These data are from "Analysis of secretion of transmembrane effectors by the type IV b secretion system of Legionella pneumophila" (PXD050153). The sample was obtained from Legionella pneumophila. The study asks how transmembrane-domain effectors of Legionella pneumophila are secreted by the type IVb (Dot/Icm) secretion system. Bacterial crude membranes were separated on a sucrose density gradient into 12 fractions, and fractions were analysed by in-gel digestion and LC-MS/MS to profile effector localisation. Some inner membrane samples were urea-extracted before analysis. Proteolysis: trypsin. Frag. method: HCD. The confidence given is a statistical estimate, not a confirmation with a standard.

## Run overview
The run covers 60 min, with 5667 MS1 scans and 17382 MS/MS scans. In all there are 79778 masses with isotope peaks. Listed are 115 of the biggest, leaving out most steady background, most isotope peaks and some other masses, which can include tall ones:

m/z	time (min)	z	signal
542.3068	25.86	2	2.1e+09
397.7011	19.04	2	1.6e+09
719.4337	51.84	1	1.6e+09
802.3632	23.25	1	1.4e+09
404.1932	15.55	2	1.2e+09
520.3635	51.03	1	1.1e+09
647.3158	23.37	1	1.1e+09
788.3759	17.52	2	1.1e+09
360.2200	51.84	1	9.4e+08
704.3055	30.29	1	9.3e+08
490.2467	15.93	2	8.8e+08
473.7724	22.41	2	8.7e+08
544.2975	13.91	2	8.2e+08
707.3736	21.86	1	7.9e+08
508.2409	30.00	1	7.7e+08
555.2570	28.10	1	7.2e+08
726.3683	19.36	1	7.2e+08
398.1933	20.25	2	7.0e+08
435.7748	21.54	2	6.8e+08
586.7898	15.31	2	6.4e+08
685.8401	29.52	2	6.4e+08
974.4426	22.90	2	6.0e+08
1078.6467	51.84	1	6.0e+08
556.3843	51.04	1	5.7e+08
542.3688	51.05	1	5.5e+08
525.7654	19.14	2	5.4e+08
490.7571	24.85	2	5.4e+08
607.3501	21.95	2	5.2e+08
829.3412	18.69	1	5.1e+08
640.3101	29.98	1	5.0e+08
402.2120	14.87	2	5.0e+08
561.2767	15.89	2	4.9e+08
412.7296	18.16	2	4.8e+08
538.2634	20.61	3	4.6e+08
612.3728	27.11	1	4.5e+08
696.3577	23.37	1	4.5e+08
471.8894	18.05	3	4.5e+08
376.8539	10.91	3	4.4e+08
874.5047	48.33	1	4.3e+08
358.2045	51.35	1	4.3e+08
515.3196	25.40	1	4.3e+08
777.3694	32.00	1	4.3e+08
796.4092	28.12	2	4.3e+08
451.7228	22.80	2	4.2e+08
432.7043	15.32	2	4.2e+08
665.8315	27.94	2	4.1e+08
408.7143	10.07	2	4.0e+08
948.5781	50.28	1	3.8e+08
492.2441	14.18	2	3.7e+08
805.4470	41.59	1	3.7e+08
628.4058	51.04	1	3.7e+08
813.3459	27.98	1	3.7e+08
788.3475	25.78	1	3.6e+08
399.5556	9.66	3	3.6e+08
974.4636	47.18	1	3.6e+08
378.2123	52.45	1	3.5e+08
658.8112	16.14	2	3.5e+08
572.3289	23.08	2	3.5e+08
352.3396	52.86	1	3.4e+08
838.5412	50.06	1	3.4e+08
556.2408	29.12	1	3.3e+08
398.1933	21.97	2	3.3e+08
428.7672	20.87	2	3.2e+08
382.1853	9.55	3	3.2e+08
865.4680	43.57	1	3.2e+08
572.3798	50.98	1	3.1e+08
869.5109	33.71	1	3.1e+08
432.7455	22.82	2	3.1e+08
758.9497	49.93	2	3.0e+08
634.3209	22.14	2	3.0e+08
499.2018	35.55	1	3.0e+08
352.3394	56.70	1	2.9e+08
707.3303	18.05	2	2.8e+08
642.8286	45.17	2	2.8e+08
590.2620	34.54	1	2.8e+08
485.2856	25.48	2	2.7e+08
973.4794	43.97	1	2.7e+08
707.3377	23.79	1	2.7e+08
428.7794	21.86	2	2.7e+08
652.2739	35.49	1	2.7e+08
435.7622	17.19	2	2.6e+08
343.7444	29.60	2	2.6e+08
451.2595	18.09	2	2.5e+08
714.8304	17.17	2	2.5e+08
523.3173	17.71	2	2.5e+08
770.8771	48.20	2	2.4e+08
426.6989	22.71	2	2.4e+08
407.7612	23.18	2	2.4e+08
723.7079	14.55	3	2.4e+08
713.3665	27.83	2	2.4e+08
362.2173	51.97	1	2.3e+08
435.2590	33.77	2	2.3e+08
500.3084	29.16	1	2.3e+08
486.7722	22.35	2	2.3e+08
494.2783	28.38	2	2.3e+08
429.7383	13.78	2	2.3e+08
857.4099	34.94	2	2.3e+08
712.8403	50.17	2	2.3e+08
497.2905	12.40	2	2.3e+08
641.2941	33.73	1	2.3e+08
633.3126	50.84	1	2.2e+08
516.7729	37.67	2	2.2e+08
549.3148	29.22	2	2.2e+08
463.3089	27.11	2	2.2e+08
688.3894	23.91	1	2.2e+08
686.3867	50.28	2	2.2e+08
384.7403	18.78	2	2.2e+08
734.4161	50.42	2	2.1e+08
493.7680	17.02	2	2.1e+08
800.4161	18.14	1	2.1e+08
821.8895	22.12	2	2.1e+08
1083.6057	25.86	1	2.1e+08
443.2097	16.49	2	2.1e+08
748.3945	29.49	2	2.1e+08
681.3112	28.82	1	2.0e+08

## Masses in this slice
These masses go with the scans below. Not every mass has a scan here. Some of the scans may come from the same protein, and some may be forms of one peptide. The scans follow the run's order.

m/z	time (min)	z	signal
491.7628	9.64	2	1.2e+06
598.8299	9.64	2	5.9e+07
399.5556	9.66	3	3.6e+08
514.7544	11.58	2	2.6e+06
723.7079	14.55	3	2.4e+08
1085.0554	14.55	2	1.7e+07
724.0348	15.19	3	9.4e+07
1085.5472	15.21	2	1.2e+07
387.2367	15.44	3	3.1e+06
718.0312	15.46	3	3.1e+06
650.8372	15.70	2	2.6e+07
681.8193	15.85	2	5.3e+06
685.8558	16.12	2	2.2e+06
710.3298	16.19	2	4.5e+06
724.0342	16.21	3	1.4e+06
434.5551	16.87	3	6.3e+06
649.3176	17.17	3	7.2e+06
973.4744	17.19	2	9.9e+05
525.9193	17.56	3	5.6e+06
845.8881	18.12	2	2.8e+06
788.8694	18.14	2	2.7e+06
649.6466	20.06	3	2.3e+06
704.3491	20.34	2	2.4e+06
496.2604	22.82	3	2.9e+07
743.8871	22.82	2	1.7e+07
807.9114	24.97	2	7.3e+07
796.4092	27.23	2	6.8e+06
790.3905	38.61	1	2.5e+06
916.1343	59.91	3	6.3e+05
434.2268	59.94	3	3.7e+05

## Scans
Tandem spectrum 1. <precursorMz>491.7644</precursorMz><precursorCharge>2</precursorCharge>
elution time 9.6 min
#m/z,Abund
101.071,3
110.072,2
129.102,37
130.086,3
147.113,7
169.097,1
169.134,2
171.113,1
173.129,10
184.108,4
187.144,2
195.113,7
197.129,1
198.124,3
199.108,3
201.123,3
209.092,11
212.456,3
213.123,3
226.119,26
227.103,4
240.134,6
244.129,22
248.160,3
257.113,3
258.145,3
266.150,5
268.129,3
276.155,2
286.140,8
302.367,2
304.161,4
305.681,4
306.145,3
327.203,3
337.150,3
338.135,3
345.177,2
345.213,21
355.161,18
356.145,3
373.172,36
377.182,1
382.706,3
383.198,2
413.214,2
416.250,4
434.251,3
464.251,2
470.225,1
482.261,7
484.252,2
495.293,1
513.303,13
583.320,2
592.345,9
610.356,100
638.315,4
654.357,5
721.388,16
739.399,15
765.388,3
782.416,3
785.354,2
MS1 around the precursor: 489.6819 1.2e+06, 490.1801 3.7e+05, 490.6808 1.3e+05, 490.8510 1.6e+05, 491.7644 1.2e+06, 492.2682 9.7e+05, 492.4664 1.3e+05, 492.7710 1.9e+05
Fragment annotation:
129.102: y1-H2O+
130.086: y1-NH3+
147.113: y1+
169.097: int. PA
171.113: int. PT-CO
195.113: int. PP
199.108: int. PT
226.119: b2-H2O+
227.103: b2-NH3+
240.134: int. KE-H2O
244.129: b2+
248.160: y2+
258.145: int. KE
266.150: int. PPA
305.681: y6++
327.203: y3-H2O+
345.177: a3+
345.213: y3+
355.161: b3-H2O+
356.145: b3-NH3+
373.172: b3+
416.250: y4+
434.251: y8++
464.251: int. PPAPT
470.225: b4+
495.293: y5-H2O+
513.303: y5+
592.345: y6-H2O+
610.356: y6+
638.315: b6+
721.388: y7-H2O+
739.399: y7+
Likeliest peptide: DKEPPAPTK
Posterior probability: 0.99
Source protein: Transporter (JBJ86_07890, A0A128XDU8)

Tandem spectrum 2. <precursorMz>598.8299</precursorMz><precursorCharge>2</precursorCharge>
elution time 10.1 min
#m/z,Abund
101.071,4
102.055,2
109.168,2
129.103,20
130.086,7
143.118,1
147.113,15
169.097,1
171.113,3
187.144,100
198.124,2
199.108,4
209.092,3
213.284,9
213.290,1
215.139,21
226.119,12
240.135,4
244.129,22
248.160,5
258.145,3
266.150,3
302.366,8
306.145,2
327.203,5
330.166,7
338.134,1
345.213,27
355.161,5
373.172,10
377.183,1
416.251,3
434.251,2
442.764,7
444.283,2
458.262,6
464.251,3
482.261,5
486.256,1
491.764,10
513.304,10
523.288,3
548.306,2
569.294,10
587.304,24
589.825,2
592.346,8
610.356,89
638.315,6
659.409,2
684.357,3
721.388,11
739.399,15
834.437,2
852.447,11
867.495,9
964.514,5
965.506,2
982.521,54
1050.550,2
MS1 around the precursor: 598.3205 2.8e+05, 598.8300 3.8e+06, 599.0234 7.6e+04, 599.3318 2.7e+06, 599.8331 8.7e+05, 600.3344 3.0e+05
Against scan 1, the neutral mass is about 214.13 Da heavier. The two peak together, so the shorter may have broken off the longer in the ion source. The peaks in common include scan 1's y1+, y2+, y3+, y4+, y5+, y6+, y7+ and y8++. Moved by the same mass: scan 1's b2+ to 458.262 (b4+ here), b3+ to 587.304 (b5+ here), b4+ to 684.357 (b6+ here), b6+ to 852.447 (b8+ here).
Fragment annotation:
102.055: E immonium
129.103: y1-H2O+
130.086: y1-NH3+
147.113: y1+
169.097: int. PA
171.113: int. PT-CO
187.144: a2+
199.108: int. PT
215.139: b2+
240.135: int. KE-H2O
244.129: int. DK
248.160: y2+
258.145: int. KE
266.150: int. PPA
327.203: y3-H2O+
330.166: b3+
345.213: y3+
355.161: int. DKE-H2O
373.172: int. DKE
416.251: y4+
434.251: y8++
458.262: b4+
464.251: int. PPAPT
486.256: int. IDKE
491.764: y9++
513.304: y5+
548.306: y10++
569.294: b5-H2O+
587.304: b5+
589.825: precursor-H2O++
592.346: y6-H2O+
610.356: y6+
684.357: b6+
721.388: y7-H2O+
739.399: y7+
834.437: b8-H2O+
852.447: b8+
867.495: y8+
964.514: y9-H2O+
982.521: y9+
1050.550: b10+
Likeliest peptide: TIDKEPPAPTK
Posterior probability: 0.99
Source protein: Transporter (JBJ86_07890, A0A128XDU8)

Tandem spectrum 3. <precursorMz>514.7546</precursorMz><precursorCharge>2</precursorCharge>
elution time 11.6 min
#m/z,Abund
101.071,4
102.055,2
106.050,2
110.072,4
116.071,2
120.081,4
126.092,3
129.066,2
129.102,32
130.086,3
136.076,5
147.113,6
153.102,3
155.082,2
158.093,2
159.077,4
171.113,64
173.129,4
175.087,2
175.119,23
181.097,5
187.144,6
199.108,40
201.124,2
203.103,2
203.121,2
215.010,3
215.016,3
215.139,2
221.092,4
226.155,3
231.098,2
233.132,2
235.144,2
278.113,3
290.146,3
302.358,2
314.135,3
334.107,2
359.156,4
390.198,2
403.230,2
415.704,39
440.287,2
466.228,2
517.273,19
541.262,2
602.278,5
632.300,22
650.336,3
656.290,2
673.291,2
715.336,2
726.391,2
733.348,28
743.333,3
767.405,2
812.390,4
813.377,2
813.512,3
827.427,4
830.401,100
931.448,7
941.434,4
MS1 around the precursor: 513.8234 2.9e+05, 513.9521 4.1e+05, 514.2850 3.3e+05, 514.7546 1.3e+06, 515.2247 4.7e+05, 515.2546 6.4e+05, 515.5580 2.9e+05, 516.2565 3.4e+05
Fragment annotation:
158.093: y1-NH3+
171.113: a2+
175.119: y1+
181.097: b2-H2O+
199.108: b2+
290.146: y2+
403.230: y3+
415.704: y7++
466.228: y8++
541.262: int. PTNDI
632.300: y5+
656.290: int. PTNDID
715.336: y6-H2O+
733.348: y6+
812.390: y7-H2O+
813.377: y7-NH3+
830.401: y7+
931.448: y8+
Likeliest peptide: PTPTNDIDR
Posterior probability: 0.95
Source protein: Transporter (JBJ86_07890, A0A128XDU8) (or a close relative)

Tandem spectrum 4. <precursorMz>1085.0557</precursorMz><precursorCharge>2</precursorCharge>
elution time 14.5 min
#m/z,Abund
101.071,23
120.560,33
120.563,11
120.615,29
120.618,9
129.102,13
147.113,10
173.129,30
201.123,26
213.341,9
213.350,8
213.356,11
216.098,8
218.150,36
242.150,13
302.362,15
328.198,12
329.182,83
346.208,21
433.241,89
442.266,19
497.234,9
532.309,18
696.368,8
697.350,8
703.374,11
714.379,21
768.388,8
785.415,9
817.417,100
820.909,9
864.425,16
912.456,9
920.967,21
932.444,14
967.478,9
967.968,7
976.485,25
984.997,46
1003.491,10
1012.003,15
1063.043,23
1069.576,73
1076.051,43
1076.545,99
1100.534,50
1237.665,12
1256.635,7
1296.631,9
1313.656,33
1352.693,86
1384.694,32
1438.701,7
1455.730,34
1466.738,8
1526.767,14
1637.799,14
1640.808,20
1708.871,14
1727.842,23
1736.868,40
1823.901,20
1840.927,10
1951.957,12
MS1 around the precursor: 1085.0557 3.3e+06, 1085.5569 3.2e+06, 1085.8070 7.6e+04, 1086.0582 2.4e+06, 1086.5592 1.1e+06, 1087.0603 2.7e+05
Fragment annotation:
101.071: Q immonium
129.102: y1-H2O+
147.113: y1+
173.129: a2+
201.123: b2+
216.098: int. SQ
218.150: y2+
242.150: int. QL
328.198: y3-H2O+
329.182: b3+
346.208: y3+
433.241: y4+
442.266: b4+
532.309: y5+
696.368: b7-H2O+
697.350: b7-NH3+
703.374: y7+
714.379: b7+
768.388: b8-NH3+
785.415: b8+
817.417: y8+
820.909: y17++
864.425: y18++
912.456: b19++
920.967: y19++
932.444: y9+
967.478: b20-H2O++
967.968: b20-NH3++
976.485: b20++
984.997: y20++
1012.003: b21++
1069.576: b11+
1076.051: precursor-H2O++
1076.545: precursor-NH3++
1100.534: y11+
1237.665: b13+
1256.635: y12+
1296.631: y13-NH3+
1313.656: y13+
1352.693: b14+
1384.694: y14+
1438.701: y15-NH3+
1455.730: y15+
1466.738: b15+
1526.767: y16+
1637.799: b17+
1640.808: y17+
1708.871: a18+
1727.842: y18+
1736.868: b18+
1823.901: b19+
1840.927: y19+
1951.957: b20+
Likeliest peptide: TVQLSNAAAGRPADNGNVSQAK
Posterior probability: 0.99
Source protein: Transporter (JBJ86_07890, A0A128XDU8)

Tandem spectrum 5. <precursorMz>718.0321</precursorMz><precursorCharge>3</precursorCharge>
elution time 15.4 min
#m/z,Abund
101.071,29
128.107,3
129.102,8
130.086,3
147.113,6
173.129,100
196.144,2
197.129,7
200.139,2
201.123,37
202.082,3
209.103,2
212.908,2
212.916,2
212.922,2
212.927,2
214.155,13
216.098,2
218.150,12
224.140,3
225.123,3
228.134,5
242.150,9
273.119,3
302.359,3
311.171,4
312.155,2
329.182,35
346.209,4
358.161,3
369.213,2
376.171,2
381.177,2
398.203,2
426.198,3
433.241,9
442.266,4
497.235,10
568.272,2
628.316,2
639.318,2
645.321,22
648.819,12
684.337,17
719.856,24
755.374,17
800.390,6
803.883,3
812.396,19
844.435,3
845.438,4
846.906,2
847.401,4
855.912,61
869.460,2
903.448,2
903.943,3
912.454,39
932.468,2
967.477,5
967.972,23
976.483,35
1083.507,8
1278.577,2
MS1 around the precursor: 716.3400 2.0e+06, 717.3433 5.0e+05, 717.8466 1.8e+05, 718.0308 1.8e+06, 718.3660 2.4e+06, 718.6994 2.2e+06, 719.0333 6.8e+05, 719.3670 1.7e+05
Fragment annotation:
101.071: Q immonium
129.102: y1-H2O+
130.086: y1-NH3+
147.113: y1+
173.129: a2+
200.139: y2-H2O+
201.123: b2+
202.082: int. SN
214.155: int. QL-CO
216.098: int. SQ
218.150: y2+
228.134: int. VQ
242.150: int. QL
273.119: int. SNA
311.171: b3-H2O+
312.155: b3-NH3+
329.182: b3+
346.209: y3+
433.241: y4+
442.266: b4+
648.819: y13++
684.337: y14++
719.856: y15++
755.374: y16++
800.390: y8+
803.883: y17-NH3++
812.396: y17++
846.906: y18-H2O++
847.401: y18-NH3++
855.912: y18++
903.448: y19-H2O++
903.943: b19++
912.454: y19++
967.477: y20-H2O++
967.972: b20++
976.483: y20++
1083.507: y11+
Likeliest peptide: TVQLSNAAAGRPADNGN[Ammonia-loss]VSQAK
Posterior probability: 0.35
Also possible: TVQLSNAAAGRPADN[Ammonia-loss]GNVSQAK (0.35)
Same sequence; the site is what is uncertain.
Source protein: Transporter (JBJ86_07890, A0A128XDU8), if the peptide is right

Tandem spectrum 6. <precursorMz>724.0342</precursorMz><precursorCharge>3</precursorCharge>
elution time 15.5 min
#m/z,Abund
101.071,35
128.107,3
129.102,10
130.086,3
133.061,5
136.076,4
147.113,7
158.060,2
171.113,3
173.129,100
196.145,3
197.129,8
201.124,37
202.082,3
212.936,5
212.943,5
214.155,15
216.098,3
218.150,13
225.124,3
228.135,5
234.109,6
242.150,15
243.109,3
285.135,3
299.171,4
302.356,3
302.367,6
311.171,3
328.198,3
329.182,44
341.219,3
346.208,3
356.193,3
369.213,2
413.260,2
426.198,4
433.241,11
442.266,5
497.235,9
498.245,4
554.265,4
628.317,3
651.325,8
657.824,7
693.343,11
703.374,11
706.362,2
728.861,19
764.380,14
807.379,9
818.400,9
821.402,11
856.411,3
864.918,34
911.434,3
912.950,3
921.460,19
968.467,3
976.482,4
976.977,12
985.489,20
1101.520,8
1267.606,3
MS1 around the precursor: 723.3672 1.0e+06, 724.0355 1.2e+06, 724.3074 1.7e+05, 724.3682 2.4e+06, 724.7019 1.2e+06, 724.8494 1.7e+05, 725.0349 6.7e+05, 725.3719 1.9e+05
Against scan 4, the neutral mass is about 0.98 Da heavier. Shared peaks include scan 4's b2+, b3+, b4+, y1+, y2+, y3+, y4+ and y7+. Moved by the same mass, divided by the ion's charge: that scan's b19++ to 912.950, b20++ to 976.977, y8+ to 818.400, y11+ to 1101.520, y17++ to 821.402.
Fragment annotation:
101.071: Q immonium
129.102: y1-H2O+
130.086: y1-NH3+
147.113: y1+
173.129: a2+
201.124: b2+
202.082: int. SN
214.155: int. QL-CO
216.098: int. SQ
218.150: y2+
228.135: int. VQ
242.150: int. QL
311.171: b3-H2O+
328.198: y3-H2O+
329.182: b3+
341.219: int. VQL
346.208: y3+
433.241: y4+
442.266: b4+
657.824: y13++
693.343: y14++
703.374: y7+
728.861: y15++
764.380: y16++
818.400: y8+
821.402: y17++
856.411: y18-NH3++
864.918: y18++
912.950: b19++
921.460: y19++
968.467: b20-NH3++
976.482: y20-H2O++
976.977: b20++
985.489: y20++
1101.520: y11+
Likeliest peptide: TVQLSNAAAGRPADN[Deamidated]GNVSQAK
Posterior probability: 0.98
Source protein: Transporter (JBJ86_07890, A0A128XDU8)

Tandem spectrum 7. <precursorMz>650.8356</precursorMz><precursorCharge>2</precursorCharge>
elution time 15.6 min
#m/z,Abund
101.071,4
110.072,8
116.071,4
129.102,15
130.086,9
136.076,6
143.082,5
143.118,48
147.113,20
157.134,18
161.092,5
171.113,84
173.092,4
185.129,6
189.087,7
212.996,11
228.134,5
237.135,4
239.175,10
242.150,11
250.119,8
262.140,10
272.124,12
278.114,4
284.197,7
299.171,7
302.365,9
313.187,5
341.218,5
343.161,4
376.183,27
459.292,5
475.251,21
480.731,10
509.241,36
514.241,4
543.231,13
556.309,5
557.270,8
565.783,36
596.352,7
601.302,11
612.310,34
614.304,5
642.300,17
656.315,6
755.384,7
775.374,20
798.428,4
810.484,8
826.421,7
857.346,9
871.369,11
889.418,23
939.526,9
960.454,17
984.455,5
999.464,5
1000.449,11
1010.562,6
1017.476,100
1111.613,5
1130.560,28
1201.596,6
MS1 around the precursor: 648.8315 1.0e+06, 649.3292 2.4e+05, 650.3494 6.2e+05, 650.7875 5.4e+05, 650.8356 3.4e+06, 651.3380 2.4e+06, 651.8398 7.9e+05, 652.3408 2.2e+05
Fragment annotation:
110.072: H immonium
129.102: y1-H2O+
130.086: y1-NH3+
136.076: Y immonium
143.118: a2+
147.113: y1+
157.134: int. AI-CO
171.113: b2+
185.129: int. AI
237.135: int. HV
242.150: int. AIG
250.119: int. NY-CO
262.140: y2+
278.114: int. NY
284.197: b3+
313.187: int. AIGA
341.218: b4+
376.183: y3+
475.251: y4+
480.731: y8++
509.241: y9++
514.241: int. NYHV
557.270: y10-NH3++
565.783: y10++
601.302: y11++
612.310: y5+
775.374: y6+
798.428: a8+
826.421: b8+
889.418: y7+
960.454: y8+
999.464: y9-H2O+
1000.449: y9-NH3+
1017.476: y9+
1130.560: y10+
1201.596: y11+
Likeliest peptide: VAIGANYHVNDK
Posterior probability: 0.80
Also possible: VALGANYHVNDK (0.20)
Leucine and isoleucine cannot be told apart here.
Source protein: Transporter (JBJ86_07890, A0A128XDU8)

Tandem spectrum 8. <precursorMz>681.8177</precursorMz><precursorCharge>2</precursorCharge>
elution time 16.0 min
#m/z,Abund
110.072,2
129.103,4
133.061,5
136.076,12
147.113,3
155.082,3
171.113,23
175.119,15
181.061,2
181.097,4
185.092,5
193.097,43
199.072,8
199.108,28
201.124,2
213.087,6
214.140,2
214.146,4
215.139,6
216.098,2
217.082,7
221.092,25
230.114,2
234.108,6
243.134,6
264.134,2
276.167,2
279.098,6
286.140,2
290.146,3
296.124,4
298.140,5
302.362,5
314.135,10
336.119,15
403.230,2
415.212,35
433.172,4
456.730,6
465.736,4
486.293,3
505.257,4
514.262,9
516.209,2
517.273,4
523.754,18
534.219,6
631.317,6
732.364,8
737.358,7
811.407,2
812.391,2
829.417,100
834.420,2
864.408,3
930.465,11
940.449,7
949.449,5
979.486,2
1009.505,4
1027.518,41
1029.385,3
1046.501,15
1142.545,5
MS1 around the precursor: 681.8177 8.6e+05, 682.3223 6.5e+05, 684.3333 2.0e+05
Fragment annotation:
136.076: Y immonium
171.113: int. PT-CO
175.119: y1+
181.097: int. PT-H2O
185.092: int. DP-CO
193.097: a2+
199.108: int. PT
213.087: int. DP
216.098: int. TN
221.092: b2+
279.098: int. YD
290.146: y2+
296.124: int. DPT-H2O
314.135: int. DPT
336.119: b3+
403.230: y3+
415.212: y7++
433.172: b4+
456.730: y8-H2O++
465.736: y8++
505.257: y9-H2O++
514.262: y9++
516.209: b5-H2O+
517.273: y4+
534.219: b5+
631.317: y5+
732.364: y6+
811.407: y7-H2O+
812.391: y7-NH3+
829.417: y7+
930.465: y8+
1009.505: y9-H2O+
1027.518: y9+
1142.545: y10+
Likeliest peptide: GYDPTPTNNIDR
Posterior probability: 0.99
Source protein: Transporter (JBJ86_07890, A0A128XDU8)

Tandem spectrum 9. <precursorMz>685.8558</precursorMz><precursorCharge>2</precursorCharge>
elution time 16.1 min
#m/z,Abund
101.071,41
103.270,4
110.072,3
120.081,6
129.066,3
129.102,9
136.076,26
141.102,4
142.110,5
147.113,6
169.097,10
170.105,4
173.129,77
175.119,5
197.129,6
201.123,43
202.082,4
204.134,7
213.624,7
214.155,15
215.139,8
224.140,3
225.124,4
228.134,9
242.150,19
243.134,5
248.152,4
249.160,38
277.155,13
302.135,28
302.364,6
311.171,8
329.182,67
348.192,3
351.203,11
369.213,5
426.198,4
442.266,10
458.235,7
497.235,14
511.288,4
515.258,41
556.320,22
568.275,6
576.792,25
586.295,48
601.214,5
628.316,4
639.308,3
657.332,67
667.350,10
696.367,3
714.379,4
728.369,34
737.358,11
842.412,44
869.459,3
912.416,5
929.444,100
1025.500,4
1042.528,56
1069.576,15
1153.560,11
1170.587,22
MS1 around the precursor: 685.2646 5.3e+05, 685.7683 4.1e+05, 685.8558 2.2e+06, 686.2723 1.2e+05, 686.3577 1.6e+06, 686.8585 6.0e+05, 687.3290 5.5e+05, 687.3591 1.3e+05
Relative to scan 4, the neutral mass is about 798.40 Da lighter. Recurring here: that scan's b2+, b3+, b4+, b7+ and b11+. Moved by the same mass: that scan's y11+ to 302.135 (y3+ here), y12+ to 458.235 (y4+ here), y13+ to 515.258 (y5+ here), y14+ to 586.295 (y6+ here), y15+ to 657.332 (y7+ here).
Fragment annotation:
101.071: Q immonium
129.066: int. AG
141.102: int. PA-CO
169.097: int. PA
173.129: a2+
201.123: b2+
202.082: int. SN
214.155: int. QL-CO
228.134: int. VQ
242.150: int. QL
302.135: y3+
311.171: b3-H2O+
329.182: b3+
442.266: b4+
458.235: y4+
511.288: b5-H2O+
515.258: y5+
576.792: y12-H2O++
586.295: y6+
657.332: y7+
696.367: b7-H2O+
714.379: b7+
728.369: y8+
842.412: y9+
912.416: y10-NH3+
929.444: y10+
1025.500: y11-NH3+
1042.528: y11+
1069.576: b11+
1153.560: y12-NH3+
1170.587: y12+
Likeliest peptide: TVQLSNAAAGRPAD
Posterior probability: 0.99
Source protein: Transporter (JBJ86_07890, A0A128XDU8)

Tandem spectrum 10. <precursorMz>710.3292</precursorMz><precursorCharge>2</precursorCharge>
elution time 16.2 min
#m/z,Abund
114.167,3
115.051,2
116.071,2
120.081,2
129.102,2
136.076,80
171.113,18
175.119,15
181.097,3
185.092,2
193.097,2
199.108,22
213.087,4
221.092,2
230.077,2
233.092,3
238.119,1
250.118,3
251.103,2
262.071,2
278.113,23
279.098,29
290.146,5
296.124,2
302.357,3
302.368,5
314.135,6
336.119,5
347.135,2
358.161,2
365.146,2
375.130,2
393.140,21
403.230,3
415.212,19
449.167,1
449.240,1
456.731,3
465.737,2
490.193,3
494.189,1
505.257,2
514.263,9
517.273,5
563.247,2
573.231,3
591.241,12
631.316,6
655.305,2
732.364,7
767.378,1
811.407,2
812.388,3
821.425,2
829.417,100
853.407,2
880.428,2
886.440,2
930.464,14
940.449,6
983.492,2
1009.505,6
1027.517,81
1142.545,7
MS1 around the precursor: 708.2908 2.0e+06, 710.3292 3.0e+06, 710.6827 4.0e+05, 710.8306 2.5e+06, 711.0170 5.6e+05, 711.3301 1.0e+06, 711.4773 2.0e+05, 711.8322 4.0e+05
Compared with scan 8, this peptide measures about 57.02 Da heavier. Shared peaks include that scan's y6+, y7+, y7++, y8+, y8++, y9+, y9++ and y10+. Shifted by that mass: that scan's b2+ to 278.113 (b3+ here), b3+ to 393.140 (b4+ here), b4+ to 490.193 (b5+ here), b5+ to 591.241 (b6+ here).
Fragment annotation:
115.051: b2+
136.076: Y immonium
171.113: int. PT-CO
175.119: y1+
181.097: int. PT-H2O
185.092: int. DP-CO
193.097: int. GY-CO
199.108: int. PT
213.087: int. DP
221.092: int. GY
250.118: a3+
251.103: int. YD-CO
278.113: b3+
279.098: int. YD
290.146: y2+
296.124: int. DPT-H2O
314.135: int. DPT
336.119: int. GYD
365.146: a4+
375.130: b4-H2O+
393.140: b4+
403.230: y3+
415.212: y7++
456.731: y8-H2O++
465.737: y8++
490.193: b5+
505.257: y9-H2O++
514.263: y9++
517.273: y4+
563.247: a6+
573.231: b6-H2O+
591.241: b6+
631.316: y5+
655.305: int. PTNNID
732.364: y6+
811.407: y7-H2O+
812.388: y7-NH3+
829.417: y7+
930.464: y8+
1009.505: y9-H2O+
1027.517: y9+
1142.545: y10+
Likeliest peptide: GGYDPTPTNNIDR
Posterior probability: 0.99
Source protein: Transporter (JBJ86_07890, A0A128XDU8)

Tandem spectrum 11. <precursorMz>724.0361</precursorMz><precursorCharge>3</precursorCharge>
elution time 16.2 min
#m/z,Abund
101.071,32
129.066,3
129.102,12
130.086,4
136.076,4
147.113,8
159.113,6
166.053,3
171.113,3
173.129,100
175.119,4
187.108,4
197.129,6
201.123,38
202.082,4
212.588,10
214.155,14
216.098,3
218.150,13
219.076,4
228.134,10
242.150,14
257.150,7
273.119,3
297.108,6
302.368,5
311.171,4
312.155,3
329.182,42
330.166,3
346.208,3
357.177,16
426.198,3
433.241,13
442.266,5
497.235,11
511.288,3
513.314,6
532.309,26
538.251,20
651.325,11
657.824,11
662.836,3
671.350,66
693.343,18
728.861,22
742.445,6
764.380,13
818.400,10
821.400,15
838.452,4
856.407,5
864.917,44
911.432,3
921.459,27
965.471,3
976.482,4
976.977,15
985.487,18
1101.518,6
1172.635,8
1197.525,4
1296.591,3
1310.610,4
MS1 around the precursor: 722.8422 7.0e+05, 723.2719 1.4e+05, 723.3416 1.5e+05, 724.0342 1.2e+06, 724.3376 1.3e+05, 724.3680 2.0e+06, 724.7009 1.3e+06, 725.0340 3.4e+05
The same precursor as scan 6. Shared peaks include that scan's y13++, y14++, y15++, y16++, y17++, y18++, y19++ and y20++.
Fragment annotation:
101.071: Q immonium
129.066: int. AG
129.102: y1-H2O+
130.086: y1-NH3+
147.113: y1+
159.113: int. VS-CO
173.129: a2+
187.108: int. VS
201.123: b2+
202.082: int. SN
214.155: int. QL-CO
216.098: int. SQ
218.150: y2+
228.134: int. VQ
242.150: int. QL
273.119: int. SNA
311.171: b3-H2O+
312.155: b3-NH3+
329.182: b3+
346.208: y3+
433.241: y4+
442.266: b4+
511.288: b5-H2O+
532.309: y5+
657.824: y13++
693.343: y14++
728.861: y15++
764.380: y16++
818.400: y8+
821.400: y17++
856.407: y18-NH3++
864.917: y18++
921.459: y19++
976.482: y20-H2O++
976.977: b20++
985.487: y20++
1101.518: y11+
Likeliest peptide: TVQLSNAAAGRPADN[Deamidated]GNVSQAK
Posterior probability: 0.65
Also possible: TVQLSNAAAGRPADNGN[Deamidated]VSQAK (0.30)
Same sequence; the site is what is uncertain.
Source protein: Transporter (JBJ86_07890, A0A128XDU8)

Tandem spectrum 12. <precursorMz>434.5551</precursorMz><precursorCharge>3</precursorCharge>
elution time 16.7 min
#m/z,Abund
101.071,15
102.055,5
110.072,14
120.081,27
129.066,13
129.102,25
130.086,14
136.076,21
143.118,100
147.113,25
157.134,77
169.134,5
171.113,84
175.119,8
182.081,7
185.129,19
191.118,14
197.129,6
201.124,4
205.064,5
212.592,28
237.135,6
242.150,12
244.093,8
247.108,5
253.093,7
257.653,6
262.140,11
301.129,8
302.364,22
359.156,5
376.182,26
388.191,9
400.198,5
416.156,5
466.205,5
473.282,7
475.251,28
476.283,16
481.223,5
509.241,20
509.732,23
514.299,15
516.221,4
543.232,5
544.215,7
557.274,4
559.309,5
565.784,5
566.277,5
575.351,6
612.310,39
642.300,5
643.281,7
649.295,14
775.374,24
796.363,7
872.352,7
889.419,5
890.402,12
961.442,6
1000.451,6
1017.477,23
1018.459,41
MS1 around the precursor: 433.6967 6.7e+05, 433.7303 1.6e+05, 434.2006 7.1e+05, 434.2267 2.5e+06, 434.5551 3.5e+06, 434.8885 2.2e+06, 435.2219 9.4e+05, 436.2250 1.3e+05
Fragment annotation:
101.071: int. GA-CO
110.072: H immonium
129.066: int. GA
129.102: y1-H2O+
130.086: y1-NH3+
136.076: Y immonium
143.118: a2+
147.113: y1+
157.134: int. AI-CO
171.113: b2+
185.129: int. AI
237.135: int. HV
242.150: int. AIG
244.093: int. GAN[Deamidated]
262.140: y2+
301.129: int. YH
359.156: y3-NH3+
376.182: y3+
388.191: y6++
400.198: int. YHV
416.156: int. N[Deamidated]YH
466.205: int. HVND
475.251: y4+
481.223: y8++
509.732: y9++
557.274: y10-H2O++
566.277: y10++
612.310: y5+
775.374: y6+
890.402: y7+
961.442: y8+
1000.451: y9-H2O+
1018.459: y9+
Likeliest peptide: VAIGAN[Deamidated]YHVNDK
Posterior probability: 0.50
Also possible: VALGAN[Deamidated]YHVNDK (0.50)
Leucine and isoleucine cannot be told apart here.
Source protein: Transporter (JBJ86_07890, A0A128XDU8)

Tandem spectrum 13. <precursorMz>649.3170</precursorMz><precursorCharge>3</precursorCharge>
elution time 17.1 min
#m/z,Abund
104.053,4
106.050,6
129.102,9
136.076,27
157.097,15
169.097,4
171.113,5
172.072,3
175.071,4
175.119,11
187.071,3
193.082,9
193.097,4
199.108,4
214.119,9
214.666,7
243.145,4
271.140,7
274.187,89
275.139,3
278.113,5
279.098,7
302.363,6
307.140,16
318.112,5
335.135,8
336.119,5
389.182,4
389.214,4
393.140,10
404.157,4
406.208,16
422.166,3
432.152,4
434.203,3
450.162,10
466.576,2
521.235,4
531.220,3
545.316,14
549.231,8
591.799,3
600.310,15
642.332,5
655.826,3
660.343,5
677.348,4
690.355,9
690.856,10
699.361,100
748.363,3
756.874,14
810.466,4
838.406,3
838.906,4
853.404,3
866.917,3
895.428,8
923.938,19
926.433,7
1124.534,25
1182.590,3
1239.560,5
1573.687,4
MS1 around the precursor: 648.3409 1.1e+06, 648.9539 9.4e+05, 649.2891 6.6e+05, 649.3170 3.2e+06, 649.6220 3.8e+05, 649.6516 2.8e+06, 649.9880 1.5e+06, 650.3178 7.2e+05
Fragment annotation:
129.102: a2+
136.076: Y immonium
157.097: b2+
171.113: int. PT-CO
172.072: int. GGG
175.119: y1+
199.108: int. PT
214.119: b3+
243.145: a4+
271.140: b4+
274.187: y2+
278.113: int. GGY
279.098: int. YD
335.135: int. GGGY
336.119: int. GYD
389.214: y3+
393.140: int. GGYD
406.208: a5+
434.203: b5+
521.235: a6+
531.220: b6-H2O+
545.316: y4+
549.231: b6+
591.799: y10-NH3++
600.310: y10++
642.332: y5-H2O+
660.343: y5+
690.355: y12-H2O++
690.856: y12-H2O++ isotope
699.361: y12++
748.363: y13-NH3++
756.874: y13++
838.406: y14++
838.906: y14++ isotope
866.917: y15++
895.428: y16++
923.938: y17++
1182.590: y10-NH3+
Likeliest peptide: VGGGYDPTPTNNIDRDVR
Posterior probability: 0.99
Source protein: Transporter (JBJ86_07890, A0A128XDU8)

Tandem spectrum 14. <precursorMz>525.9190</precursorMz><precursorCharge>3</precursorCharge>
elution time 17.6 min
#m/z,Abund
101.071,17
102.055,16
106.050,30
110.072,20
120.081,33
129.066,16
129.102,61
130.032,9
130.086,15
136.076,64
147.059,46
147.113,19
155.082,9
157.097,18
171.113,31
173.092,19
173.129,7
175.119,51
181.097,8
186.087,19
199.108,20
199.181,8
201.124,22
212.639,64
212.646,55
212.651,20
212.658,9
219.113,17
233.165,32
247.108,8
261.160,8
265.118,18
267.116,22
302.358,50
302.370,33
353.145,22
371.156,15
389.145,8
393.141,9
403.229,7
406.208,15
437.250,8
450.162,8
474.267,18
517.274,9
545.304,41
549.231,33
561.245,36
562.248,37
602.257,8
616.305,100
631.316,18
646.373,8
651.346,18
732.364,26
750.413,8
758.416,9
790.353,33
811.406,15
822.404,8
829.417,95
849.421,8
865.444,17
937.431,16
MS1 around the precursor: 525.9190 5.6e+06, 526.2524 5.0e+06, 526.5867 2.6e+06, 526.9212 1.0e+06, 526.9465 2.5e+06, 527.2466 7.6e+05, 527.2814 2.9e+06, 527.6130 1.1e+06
Relative to scan 10, this peptide measures about 156.09 Da heavier. Shared peaks include that scan's y1+, y3+, y4+, y5+, y6+ and y7+. Shifted by that mass: scan 10's b4+ to 549.231 (b6+ here).
Fragment annotation:
129.102: a2+
136.076: Y immonium
157.097: b2+
175.119: y1+
393.141: int. GGYD
403.229: y3+
406.208: y7-H2O++
517.274: y4+
549.231: b6+
631.316: y5+
732.364: y6+
811.406: y7-H2O+
829.417: y7+
Likeliest peptide: VGGGYDPTPTNNIDR
Posterior probability: 0.99
Source protein: Transporter (JBJ86_07890, A0A128XDU8)

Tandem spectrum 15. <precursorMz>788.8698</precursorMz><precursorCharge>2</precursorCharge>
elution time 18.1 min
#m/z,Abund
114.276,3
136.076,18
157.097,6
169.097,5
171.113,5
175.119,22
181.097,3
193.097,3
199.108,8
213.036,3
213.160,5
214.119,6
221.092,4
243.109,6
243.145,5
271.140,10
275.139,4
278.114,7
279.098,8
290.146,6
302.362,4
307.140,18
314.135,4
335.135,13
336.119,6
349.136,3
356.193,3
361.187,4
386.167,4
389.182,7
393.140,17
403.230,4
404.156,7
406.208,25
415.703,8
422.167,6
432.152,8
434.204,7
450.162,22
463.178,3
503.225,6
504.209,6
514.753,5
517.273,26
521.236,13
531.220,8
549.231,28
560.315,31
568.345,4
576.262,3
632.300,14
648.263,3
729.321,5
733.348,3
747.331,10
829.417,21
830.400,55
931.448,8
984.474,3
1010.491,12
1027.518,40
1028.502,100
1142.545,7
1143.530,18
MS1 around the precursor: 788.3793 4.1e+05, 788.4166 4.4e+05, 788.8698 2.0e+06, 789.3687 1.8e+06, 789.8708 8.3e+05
Against scan 3, the neutral mass is about 548.23 Da heavier. Recurring here: that scan's y1+, y2+, y3+, y5+, y6+, y7+, y7++ and y8+. Moved by the same mass: scan 3's b2+ to 747.331 (b8+ here).
Fragment annotation:
136.076: Y immonium
157.097: b2+
171.113: int. PT-CO
175.119: y1+
181.097: int. PT-H2O
193.097: int. GY-CO
199.108: int. PT
214.119: b3+
221.092: int. GY
243.145: a4+
271.140: b4+
278.114: int. GGY
279.098: int. YD
290.146: y2+
314.135: int. DPT
335.135: int. GGGY
336.119: int. GYD
393.140: int. GGYD
403.230: y3+
406.208: a5+
415.703: y7++
434.204: b5+
514.753: y9++
521.236: a6+
531.220: b6-H2O+
549.231: b6+
632.300: y5+
729.321: b8-H2O+
733.348: y6+
747.331: b8+
830.400: y7+
931.448: y8+
1010.491: y9-H2O+
1028.502: y9+
1143.530: y10+
Likeliest peptide: VGGGYDPTPTNDIDR
Posterior probability: 0.98
Source protein: Transporter (JBJ86_07890, A0A128XDU8) (or a close relative)

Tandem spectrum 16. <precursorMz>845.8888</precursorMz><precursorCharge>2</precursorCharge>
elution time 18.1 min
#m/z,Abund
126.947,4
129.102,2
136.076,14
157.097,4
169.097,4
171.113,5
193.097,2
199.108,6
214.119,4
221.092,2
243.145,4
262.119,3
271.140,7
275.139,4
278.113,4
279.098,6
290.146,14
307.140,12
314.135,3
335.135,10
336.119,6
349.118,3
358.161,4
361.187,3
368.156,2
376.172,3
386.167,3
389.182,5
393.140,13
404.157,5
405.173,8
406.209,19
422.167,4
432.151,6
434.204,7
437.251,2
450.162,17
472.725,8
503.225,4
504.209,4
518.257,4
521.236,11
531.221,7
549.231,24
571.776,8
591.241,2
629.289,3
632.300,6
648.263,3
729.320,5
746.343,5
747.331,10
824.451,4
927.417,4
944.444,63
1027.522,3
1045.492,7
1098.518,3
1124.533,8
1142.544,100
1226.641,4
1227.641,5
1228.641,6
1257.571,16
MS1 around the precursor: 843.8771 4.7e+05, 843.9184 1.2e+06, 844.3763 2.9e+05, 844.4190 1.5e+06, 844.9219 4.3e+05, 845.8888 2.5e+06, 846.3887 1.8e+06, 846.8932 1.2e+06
Relative to scan 14, the neutral mass is about 115.03 Da heavier. Shared peaks include scan 14's b2+ and b6+. Shifted by that mass: scan 14's y1+ to 290.146 (y2+ here), y3+ to 518.257 (y4+ here), y4+ to 632.300 (y5+ here), y5+ to 746.343 (y6+ here), y7+ to 944.444 (y8+ here).
Fragment annotation:
129.102: a2+
136.076: Y immonium
157.097: b2+
171.113: int. PT-CO
193.097: int. GY-CO
199.108: int. PT
214.119: b3+
221.092: int. GY
243.145: a4+
271.140: b4+
278.113: int. GGY
279.098: int. YD
290.146: y2+
314.135: int. DPT
335.135: int. GGGY
336.119: int. GYD
393.140: int. GGYD
405.173: y3+
406.209: a5+
434.204: b5+
472.725: y8++
518.257: y4+
521.236: a6+
531.221: b6-H2O+
549.231: b6+
571.776: y10++
629.289: y11++
632.300: y5+
729.320: b8-H2O+
746.343: y6+
747.331: b8+
927.417: b10-H2O+
944.444: y8+
1045.492: y9+
1124.533: y10-H2O+
1142.544: y10+
1257.571: y11+
Likeliest peptide: VGGGYDPTPTNNIDRD
Posterior probability: 0.99
Source protein: Transporter (JBJ86_07890, A0A128XDU8)

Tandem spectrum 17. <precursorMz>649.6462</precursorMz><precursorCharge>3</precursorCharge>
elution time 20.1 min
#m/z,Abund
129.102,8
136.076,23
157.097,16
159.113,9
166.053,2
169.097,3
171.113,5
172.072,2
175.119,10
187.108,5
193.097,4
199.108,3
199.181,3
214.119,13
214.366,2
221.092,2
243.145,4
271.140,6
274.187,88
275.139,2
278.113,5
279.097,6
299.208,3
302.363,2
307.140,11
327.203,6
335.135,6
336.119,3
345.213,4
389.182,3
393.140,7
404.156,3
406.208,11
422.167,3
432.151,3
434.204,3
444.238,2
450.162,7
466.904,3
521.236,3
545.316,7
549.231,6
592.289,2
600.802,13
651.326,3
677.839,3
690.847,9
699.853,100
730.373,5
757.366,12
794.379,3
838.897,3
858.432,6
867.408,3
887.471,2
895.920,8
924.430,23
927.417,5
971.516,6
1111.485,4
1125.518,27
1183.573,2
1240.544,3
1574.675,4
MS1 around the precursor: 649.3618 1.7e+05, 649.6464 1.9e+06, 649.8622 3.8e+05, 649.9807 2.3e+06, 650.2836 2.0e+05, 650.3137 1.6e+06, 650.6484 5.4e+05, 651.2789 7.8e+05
Against scan 15, this peptide measures about 370.19 Da heavier. The peaks in common include scan 15's b2+, b3+, b4+, b5+, b6+ and y1+. Shifted by that mass, divided by the ion's charge: scan 15's y7++ to 600.802 (y10++ here), y9++ to 699.853 (y12++ here).
Fragment annotation:
129.102: a2+
136.076: Y immonium
157.097: b2+
171.113: int. PT-CO
172.072: int. GGG
175.119: y1+
193.097: int. GY-CO
199.108: int. PT
214.119: b3+
221.092: int. GY
243.145: a4+
271.140: b4+
274.187: y2+
278.113: int. GGY
279.097: int. YD
335.135: int. GGGY
336.119: int. GYD
393.140: int. GGYD
406.208: a5+
434.204: b5+
521.236: a6+
545.316: y4+
549.231: b6+
592.289: y10-NH3++
600.802: y10++
651.326: y11++
690.847: y12-H2O++
699.853: y12++
757.366: y13++
838.897: y14++
867.408: y15++
895.920: y16++
924.430: y17++
927.417: b10-H2O+
1183.573: y10-NH3+
Likeliest peptide: VGGGYDPTPTNDIDRDVR
Posterior probability: 0.95
Source protein: Transporter (JBJ86_07890, A0A128XDU8) (or a close relative)

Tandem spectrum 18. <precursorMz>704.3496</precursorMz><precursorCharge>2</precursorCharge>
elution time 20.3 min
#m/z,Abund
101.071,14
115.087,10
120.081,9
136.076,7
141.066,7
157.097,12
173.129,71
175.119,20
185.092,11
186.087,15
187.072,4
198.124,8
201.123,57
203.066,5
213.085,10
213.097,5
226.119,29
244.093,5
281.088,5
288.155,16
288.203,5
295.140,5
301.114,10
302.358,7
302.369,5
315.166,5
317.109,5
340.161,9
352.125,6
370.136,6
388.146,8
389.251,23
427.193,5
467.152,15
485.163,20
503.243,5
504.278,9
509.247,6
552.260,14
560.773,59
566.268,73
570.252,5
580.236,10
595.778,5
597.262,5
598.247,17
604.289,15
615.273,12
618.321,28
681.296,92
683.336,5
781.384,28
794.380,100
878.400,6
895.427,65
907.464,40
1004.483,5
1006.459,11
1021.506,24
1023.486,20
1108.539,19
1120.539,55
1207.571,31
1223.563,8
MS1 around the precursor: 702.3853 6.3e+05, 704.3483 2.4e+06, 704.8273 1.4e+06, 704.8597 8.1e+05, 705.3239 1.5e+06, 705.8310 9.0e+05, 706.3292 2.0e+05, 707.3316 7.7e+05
Fragment annotation:
101.071: Q immonium
136.076: Y immonium
157.097: int. SP-CO
173.129: a2+
175.119: y1+
185.092: int. SP
198.124: int. PQ-CO
201.123: b2+
226.119: int. PQ
288.155: b3+
288.203: y2+
340.161: int. PQN
389.251: y3+
427.193: int. SPQN
503.243: y8-H2O++
504.278: y4+
552.260: y9-NH3++
560.773: y9++
595.778: y10-NH3++
604.289: y10++
618.321: y5+
781.384: y6+
878.400: y7-NH3+
895.427: y7+
1006.459: y8-NH3+
1023.486: y8+
1120.539: y9+
1207.571: y10+
Likeliest peptide: SISPQNYNDTLR
Posterior probability: 0.99
Source protein: Transporter (JBJ86_07890, A0A128XDU8)

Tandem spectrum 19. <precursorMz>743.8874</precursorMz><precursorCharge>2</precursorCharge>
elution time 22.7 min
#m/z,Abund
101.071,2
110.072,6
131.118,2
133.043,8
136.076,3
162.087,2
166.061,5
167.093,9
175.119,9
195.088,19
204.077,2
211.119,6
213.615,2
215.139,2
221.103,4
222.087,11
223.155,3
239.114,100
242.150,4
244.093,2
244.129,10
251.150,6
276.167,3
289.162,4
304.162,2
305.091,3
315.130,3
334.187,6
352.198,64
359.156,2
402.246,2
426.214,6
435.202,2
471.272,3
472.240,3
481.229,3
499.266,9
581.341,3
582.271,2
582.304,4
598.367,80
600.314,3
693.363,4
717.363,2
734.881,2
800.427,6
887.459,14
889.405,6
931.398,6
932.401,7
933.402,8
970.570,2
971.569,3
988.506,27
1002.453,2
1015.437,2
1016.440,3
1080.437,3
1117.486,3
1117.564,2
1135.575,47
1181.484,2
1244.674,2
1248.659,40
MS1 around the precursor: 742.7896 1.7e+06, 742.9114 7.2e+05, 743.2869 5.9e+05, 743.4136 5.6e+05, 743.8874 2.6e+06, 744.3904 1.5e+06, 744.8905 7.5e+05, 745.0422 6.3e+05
Fragment annotation:
110.072: H immonium
175.119: y1+
211.119: a2+
221.103: b2-H2O+
223.155: int. HL-CO
239.114: b2+
251.150: int. HL
289.162: y2+
334.187: b3-H2O+
352.198: b3+
402.246: y3+
471.272: a4+
499.266: b4+
581.341: y5-NH3+
582.304: b5-H2O+
598.367: y5+
600.314: b5+
693.363: y12++
734.881: precursor-H2O++
800.427: y7+
887.459: y8+
889.405: b8+
988.506: y9+
1117.564: y10-H2O+
1135.575: y10+
1248.659: y11+
Likeliest peptide: THLFTSSDPVINR
Posterior probability: 0.99
Source protein: Transporter (JBJ86_07890, A0A128XDU8)

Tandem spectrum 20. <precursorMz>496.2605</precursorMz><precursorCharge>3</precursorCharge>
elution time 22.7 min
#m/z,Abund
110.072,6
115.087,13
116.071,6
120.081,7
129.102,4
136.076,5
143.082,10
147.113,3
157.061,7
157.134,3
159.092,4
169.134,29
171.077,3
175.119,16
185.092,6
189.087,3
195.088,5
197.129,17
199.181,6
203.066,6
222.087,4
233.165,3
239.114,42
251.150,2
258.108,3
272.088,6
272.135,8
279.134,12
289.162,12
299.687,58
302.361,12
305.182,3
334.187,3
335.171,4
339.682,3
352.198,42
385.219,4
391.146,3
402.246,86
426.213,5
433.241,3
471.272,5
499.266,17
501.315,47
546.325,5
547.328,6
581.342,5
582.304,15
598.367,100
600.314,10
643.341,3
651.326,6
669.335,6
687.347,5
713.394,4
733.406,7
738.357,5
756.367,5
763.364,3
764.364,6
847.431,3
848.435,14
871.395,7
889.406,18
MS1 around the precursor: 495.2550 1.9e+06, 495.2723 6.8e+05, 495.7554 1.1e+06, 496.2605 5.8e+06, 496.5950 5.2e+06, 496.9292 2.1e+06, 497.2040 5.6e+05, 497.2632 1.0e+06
Same neutral mass as scan 19, in a different charge state and at about the same time. Shared peaks include that scan's b3+, b4+, b5+, b8+, y1+, y2+, y3+ and y5+.
Fragment annotation:
110.072: H immonium
120.081: F immonium
169.134: int. PV-CO
171.077: int. TS-H2O
175.119: y1+
189.087: int. TS
197.129: int. PV
203.066: int. SD
239.114: b2+
251.150: int. HL
272.135: y2-NH3+
289.162: y2+
299.687: y5++
334.187: b3-H2O+
335.171: b6-H2O++
352.198: b3+
385.219: y3-NH3+
391.146: int. TSSD
402.246: y3+
471.272: a4+
499.266: b4+
501.315: y4+
581.342: y5-NH3+
582.304: b5-H2O+
598.367: y5+
600.314: b5+
669.335: b6-H2O+
687.347: b6+
713.394: y6+
756.367: b7-H2O+
871.395: b8-H2O+
889.406: b8+
Likeliest peptide: THLFTSSDPVINR
Posterior probability: 0.99
Source protein: Transporter (JBJ86_07890, A0A128XDU8)

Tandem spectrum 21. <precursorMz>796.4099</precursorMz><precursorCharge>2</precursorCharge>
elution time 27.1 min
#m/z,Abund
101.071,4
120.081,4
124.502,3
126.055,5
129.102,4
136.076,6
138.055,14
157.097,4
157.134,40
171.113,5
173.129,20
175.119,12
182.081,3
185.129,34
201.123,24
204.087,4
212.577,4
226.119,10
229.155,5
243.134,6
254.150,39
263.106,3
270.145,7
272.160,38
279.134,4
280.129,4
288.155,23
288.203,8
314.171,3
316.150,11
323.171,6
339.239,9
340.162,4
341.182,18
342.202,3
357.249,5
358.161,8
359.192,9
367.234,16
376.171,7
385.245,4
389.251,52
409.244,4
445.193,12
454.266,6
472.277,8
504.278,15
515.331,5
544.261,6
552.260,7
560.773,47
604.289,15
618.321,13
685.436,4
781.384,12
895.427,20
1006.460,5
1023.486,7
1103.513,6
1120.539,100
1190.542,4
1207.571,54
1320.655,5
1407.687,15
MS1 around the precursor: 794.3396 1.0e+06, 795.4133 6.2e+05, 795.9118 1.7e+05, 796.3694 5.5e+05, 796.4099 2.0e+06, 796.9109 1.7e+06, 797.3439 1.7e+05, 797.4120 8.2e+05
Relative to scan 18, the neutral mass is about 184.12 Da heavier. Recurring here: that scan's y5+, y6+, y7+, y8+, y9+, y9++, y10+ and y10++. Shifted by that mass: scan 18's b2+ to 385.245 (b4+ here), b3+ to 472.277 (b5+ here).
Fragment annotation:
101.071: Q immonium
136.076: Y immonium
157.134: a2+
173.129: int. IS-CO
175.119: y1+
185.129: b2+
201.123: int. IS
226.119: int. PQ
254.150: b3-H2O+
270.145: int. SIS-H2O
272.160: b3+
288.155: int. SIS
288.203: y2+
340.162: int. PQN
357.249: a4+
367.234: b4-H2O+
385.245: b4+
389.251: y3+
454.266: b5-H2O+
472.277: b5+
504.278: y4+
552.260: y9-NH3++
560.773: y9++
604.289: y10++
618.321: y5+
781.384: y6+
895.427: y7+
1006.460: y8-NH3+
1023.486: y8+
1103.513: y9-NH3+
1120.539: y9+
1190.542: y10-NH3+
1207.571: y10+
1320.655: y11+
1407.687: y12+
Likeliest peptide: AISISPQNYNDTLR
Posterior probability: 0.99
Source protein: Transporter (JBJ86_07890, A0A128XDU8)

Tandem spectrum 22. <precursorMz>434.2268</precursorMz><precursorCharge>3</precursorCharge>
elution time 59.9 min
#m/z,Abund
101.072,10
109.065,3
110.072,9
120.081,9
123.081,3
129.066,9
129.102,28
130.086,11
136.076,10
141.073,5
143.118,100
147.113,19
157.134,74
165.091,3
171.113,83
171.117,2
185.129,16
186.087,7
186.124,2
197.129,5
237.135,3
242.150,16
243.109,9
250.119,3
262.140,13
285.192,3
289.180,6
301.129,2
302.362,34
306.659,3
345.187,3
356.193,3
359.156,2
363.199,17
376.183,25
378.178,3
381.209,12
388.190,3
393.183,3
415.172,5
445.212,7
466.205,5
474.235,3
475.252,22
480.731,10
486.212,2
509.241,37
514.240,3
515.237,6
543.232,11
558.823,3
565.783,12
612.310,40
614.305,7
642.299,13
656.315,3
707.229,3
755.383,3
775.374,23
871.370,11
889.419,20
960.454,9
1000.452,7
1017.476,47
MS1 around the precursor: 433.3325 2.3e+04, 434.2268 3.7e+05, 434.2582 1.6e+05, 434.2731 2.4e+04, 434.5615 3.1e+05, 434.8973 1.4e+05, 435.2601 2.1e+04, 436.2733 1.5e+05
Fragment annotation:
101.072: int. GA-CO
110.072: H immonium
129.066: int. GA
129.102: y1-H2O+
130.086: y1-NH3+
136.076: Y immonium
143.118: a2+
147.113: y1+
157.134: int. AI-CO
171.113: b2+
185.129: int. AI
186.087: int. AN
237.135: int. HV
242.150: int. AIG
243.109: int. GAN
262.140: y2+
301.129: int. YH
306.659: y5++
356.193: int. IGAN
359.156: y3-NH3+
376.183: y3+
388.190: y6++
415.172: int. NYH
445.212: y7++
466.205: int. HVND
475.252: y4+
480.731: y8++
486.212: int. ANYH
509.241: y9++
514.240: int. NYHV
565.783: y10++
612.310: y5+
775.374: y6+
889.419: y7+
960.454: y8+
1000.452: y9-NH3+
1017.476: y9+
Likeliest peptide: VAIGANYHVNDK
Posterior probability: 0.80
Also possible: VALGANYHVNDK (0.20)
Leucine and isoleucine cannot be told apart here.
Source protein: Transporter (JBJ86_07890, A0A128XDU8)

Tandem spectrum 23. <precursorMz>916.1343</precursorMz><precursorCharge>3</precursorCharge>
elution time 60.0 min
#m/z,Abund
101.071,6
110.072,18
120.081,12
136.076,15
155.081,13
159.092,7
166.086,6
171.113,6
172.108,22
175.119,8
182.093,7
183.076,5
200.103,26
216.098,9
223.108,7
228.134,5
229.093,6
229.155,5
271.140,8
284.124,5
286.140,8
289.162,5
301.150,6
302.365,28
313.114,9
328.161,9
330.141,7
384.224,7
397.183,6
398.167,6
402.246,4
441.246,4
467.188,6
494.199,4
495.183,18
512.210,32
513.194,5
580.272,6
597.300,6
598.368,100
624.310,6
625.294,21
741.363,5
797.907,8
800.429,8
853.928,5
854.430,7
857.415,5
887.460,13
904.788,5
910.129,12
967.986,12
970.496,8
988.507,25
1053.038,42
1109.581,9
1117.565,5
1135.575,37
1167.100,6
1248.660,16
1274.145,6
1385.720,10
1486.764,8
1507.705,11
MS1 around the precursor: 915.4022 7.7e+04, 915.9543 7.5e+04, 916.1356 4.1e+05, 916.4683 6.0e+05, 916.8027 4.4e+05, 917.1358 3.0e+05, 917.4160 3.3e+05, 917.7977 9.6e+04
Compared with scan 19, this peptide measures about 1259.62 Da heavier. The peaks in common include scan 19's y2+, y3+, y5+, y7+, y8+, y9+, y10+ and y11+.
Fragment annotation:
101.071: a1+
110.072: H immonium
120.081: F immonium
136.076: Y immonium
171.113: int. IG
172.108: a2+
175.119: y1+
182.093: b2-H2O+
183.076: b2-NH3+
200.103: b2+
216.098: int. TN
228.134: int. NI
229.093: int. NN
284.124: b3-NH3+
286.140: int. GLD
289.162: y2+
301.150: b3+
330.141: int. TNN
397.183: b4-H2O+
398.167: b4-NH3+
402.246: y3+
512.210: b5-NH3+
598.368: y5+
624.310: b6-H2O+
625.294: b6-NH3+
800.429: y7+
853.928: y15++
854.430: y15++ isotope
887.460: y8+
910.129: precursor-H2O+++
967.986: y17++
970.496: y9-H2O+
988.507: y9+
1053.038: y19++
1109.581: y20++
1117.565: y10-H2O+
1135.575: y10+
1248.660: y11+
1274.145: y23++
1385.720: y12+
1486.764: y13+
Likeliest peptide: QATNNIGLDIGYTHLFTSSDPVINR
Posterior probability: 0.99
Source protein: Transporter (JBJ86_07890, A0A128XDU8)

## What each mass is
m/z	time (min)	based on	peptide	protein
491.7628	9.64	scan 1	DKEPPAPTK	Transporter (A0A128XDU8)
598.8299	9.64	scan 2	TIDKEPPAPTK	Transporter (A0A128XDU8)
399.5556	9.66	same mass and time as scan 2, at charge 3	TIDKEPPAPTK	Transporter (A0A128XDU8)
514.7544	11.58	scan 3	PTPTNDIDR	Transporter (A0A128XDU8) (or a close relative)
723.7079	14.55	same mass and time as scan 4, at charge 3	TVQLSNAAAGRPADNGNVSQAK	Transporter (A0A128XDU8)
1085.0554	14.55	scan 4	TVQLSNAAAGRPADNGNVSQAK	Transporter (A0A128XDU8)
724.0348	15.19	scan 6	TVQLSNAAAGRPADN[Deamidated]GNVSQAK	Transporter (A0A128XDU8)
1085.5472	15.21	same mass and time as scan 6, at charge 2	TVQLSNAAAGRPADN[Deamidated]GNVSQAK	Transporter (A0A128XDU8)
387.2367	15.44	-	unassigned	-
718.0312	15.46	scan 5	TVQLSNAAAGRPADNGN[Ammonia-loss]VSQAK (only a guess)	Transporter (A0A128XDU8), if the peptide is right
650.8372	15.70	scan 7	VAIGANYHVNDK (I or L uncertain)	Transporter (A0A128XDU8)
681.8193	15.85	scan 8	GYDPTPTNNIDR	Transporter (A0A128XDU8)
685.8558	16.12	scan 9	TVQLSNAAAGRPAD	Transporter (A0A128XDU8)
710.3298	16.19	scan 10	GGYDPTPTNNIDR	Transporter (A0A128XDU8)
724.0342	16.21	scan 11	TVQLSNAAAGRPADN[Deamidated]GNVSQAK (site uncertain)	Transporter (A0A128XDU8)
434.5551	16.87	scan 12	VAIGAN[Deamidated]YHVNDK (I or L uncertain)	Transporter (A0A128XDU8)
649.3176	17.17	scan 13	VGGGYDPTPTNNIDRDVR	Transporter (A0A128XDU8)
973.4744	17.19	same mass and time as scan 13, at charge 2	VGGGYDPTPTNNIDRDVR	Transporter (A0A128XDU8)
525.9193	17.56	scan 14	VGGGYDPTPTNNIDR	Transporter (A0A128XDU8)
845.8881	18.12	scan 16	VGGGYDPTPTNNIDRD	Transporter (A0A128XDU8)
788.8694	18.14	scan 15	VGGGYDPTPTNDIDR	Transporter (A0A128XDU8) (or a close relative)
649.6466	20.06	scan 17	VGGGYDPTPTNDIDRDVR	Transporter (A0A128XDU8) (or a close relative)
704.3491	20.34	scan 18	SISPQNYNDTLR	Transporter (A0A128XDU8)
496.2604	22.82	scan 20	THLFTSSDPVINR	Transporter (A0A128XDU8)
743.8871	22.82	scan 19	THLFTSSDPVINR	Transporter (A0A128XDU8)
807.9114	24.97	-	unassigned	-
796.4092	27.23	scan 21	AISISPQNYNDTLR	Transporter (A0A128XDU8)
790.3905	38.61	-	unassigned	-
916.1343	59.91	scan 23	QATNNIGLDIGYTHLFTSSDPVINR	Transporter (A0A128XDU8)
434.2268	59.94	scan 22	VAIGANYHVNDK (I or L uncertain)	Transporter (A0A128XDU8)

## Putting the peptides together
- Scans 1, 2, 3, 4, 6, 7, 8, 9, 10, 11, 12, 13, 14, 15, 16, 17, 18, 19, 20, 21, 22 and 23: 17 peptides of Transporter (JBJ86_07890, A0A128XDU8). These scans cover residues 343-390, 395-412, 428-452 and 482-492 of its 492 residues. 3 of the peptides could also come from a close relative. Scan 5 may belong here too.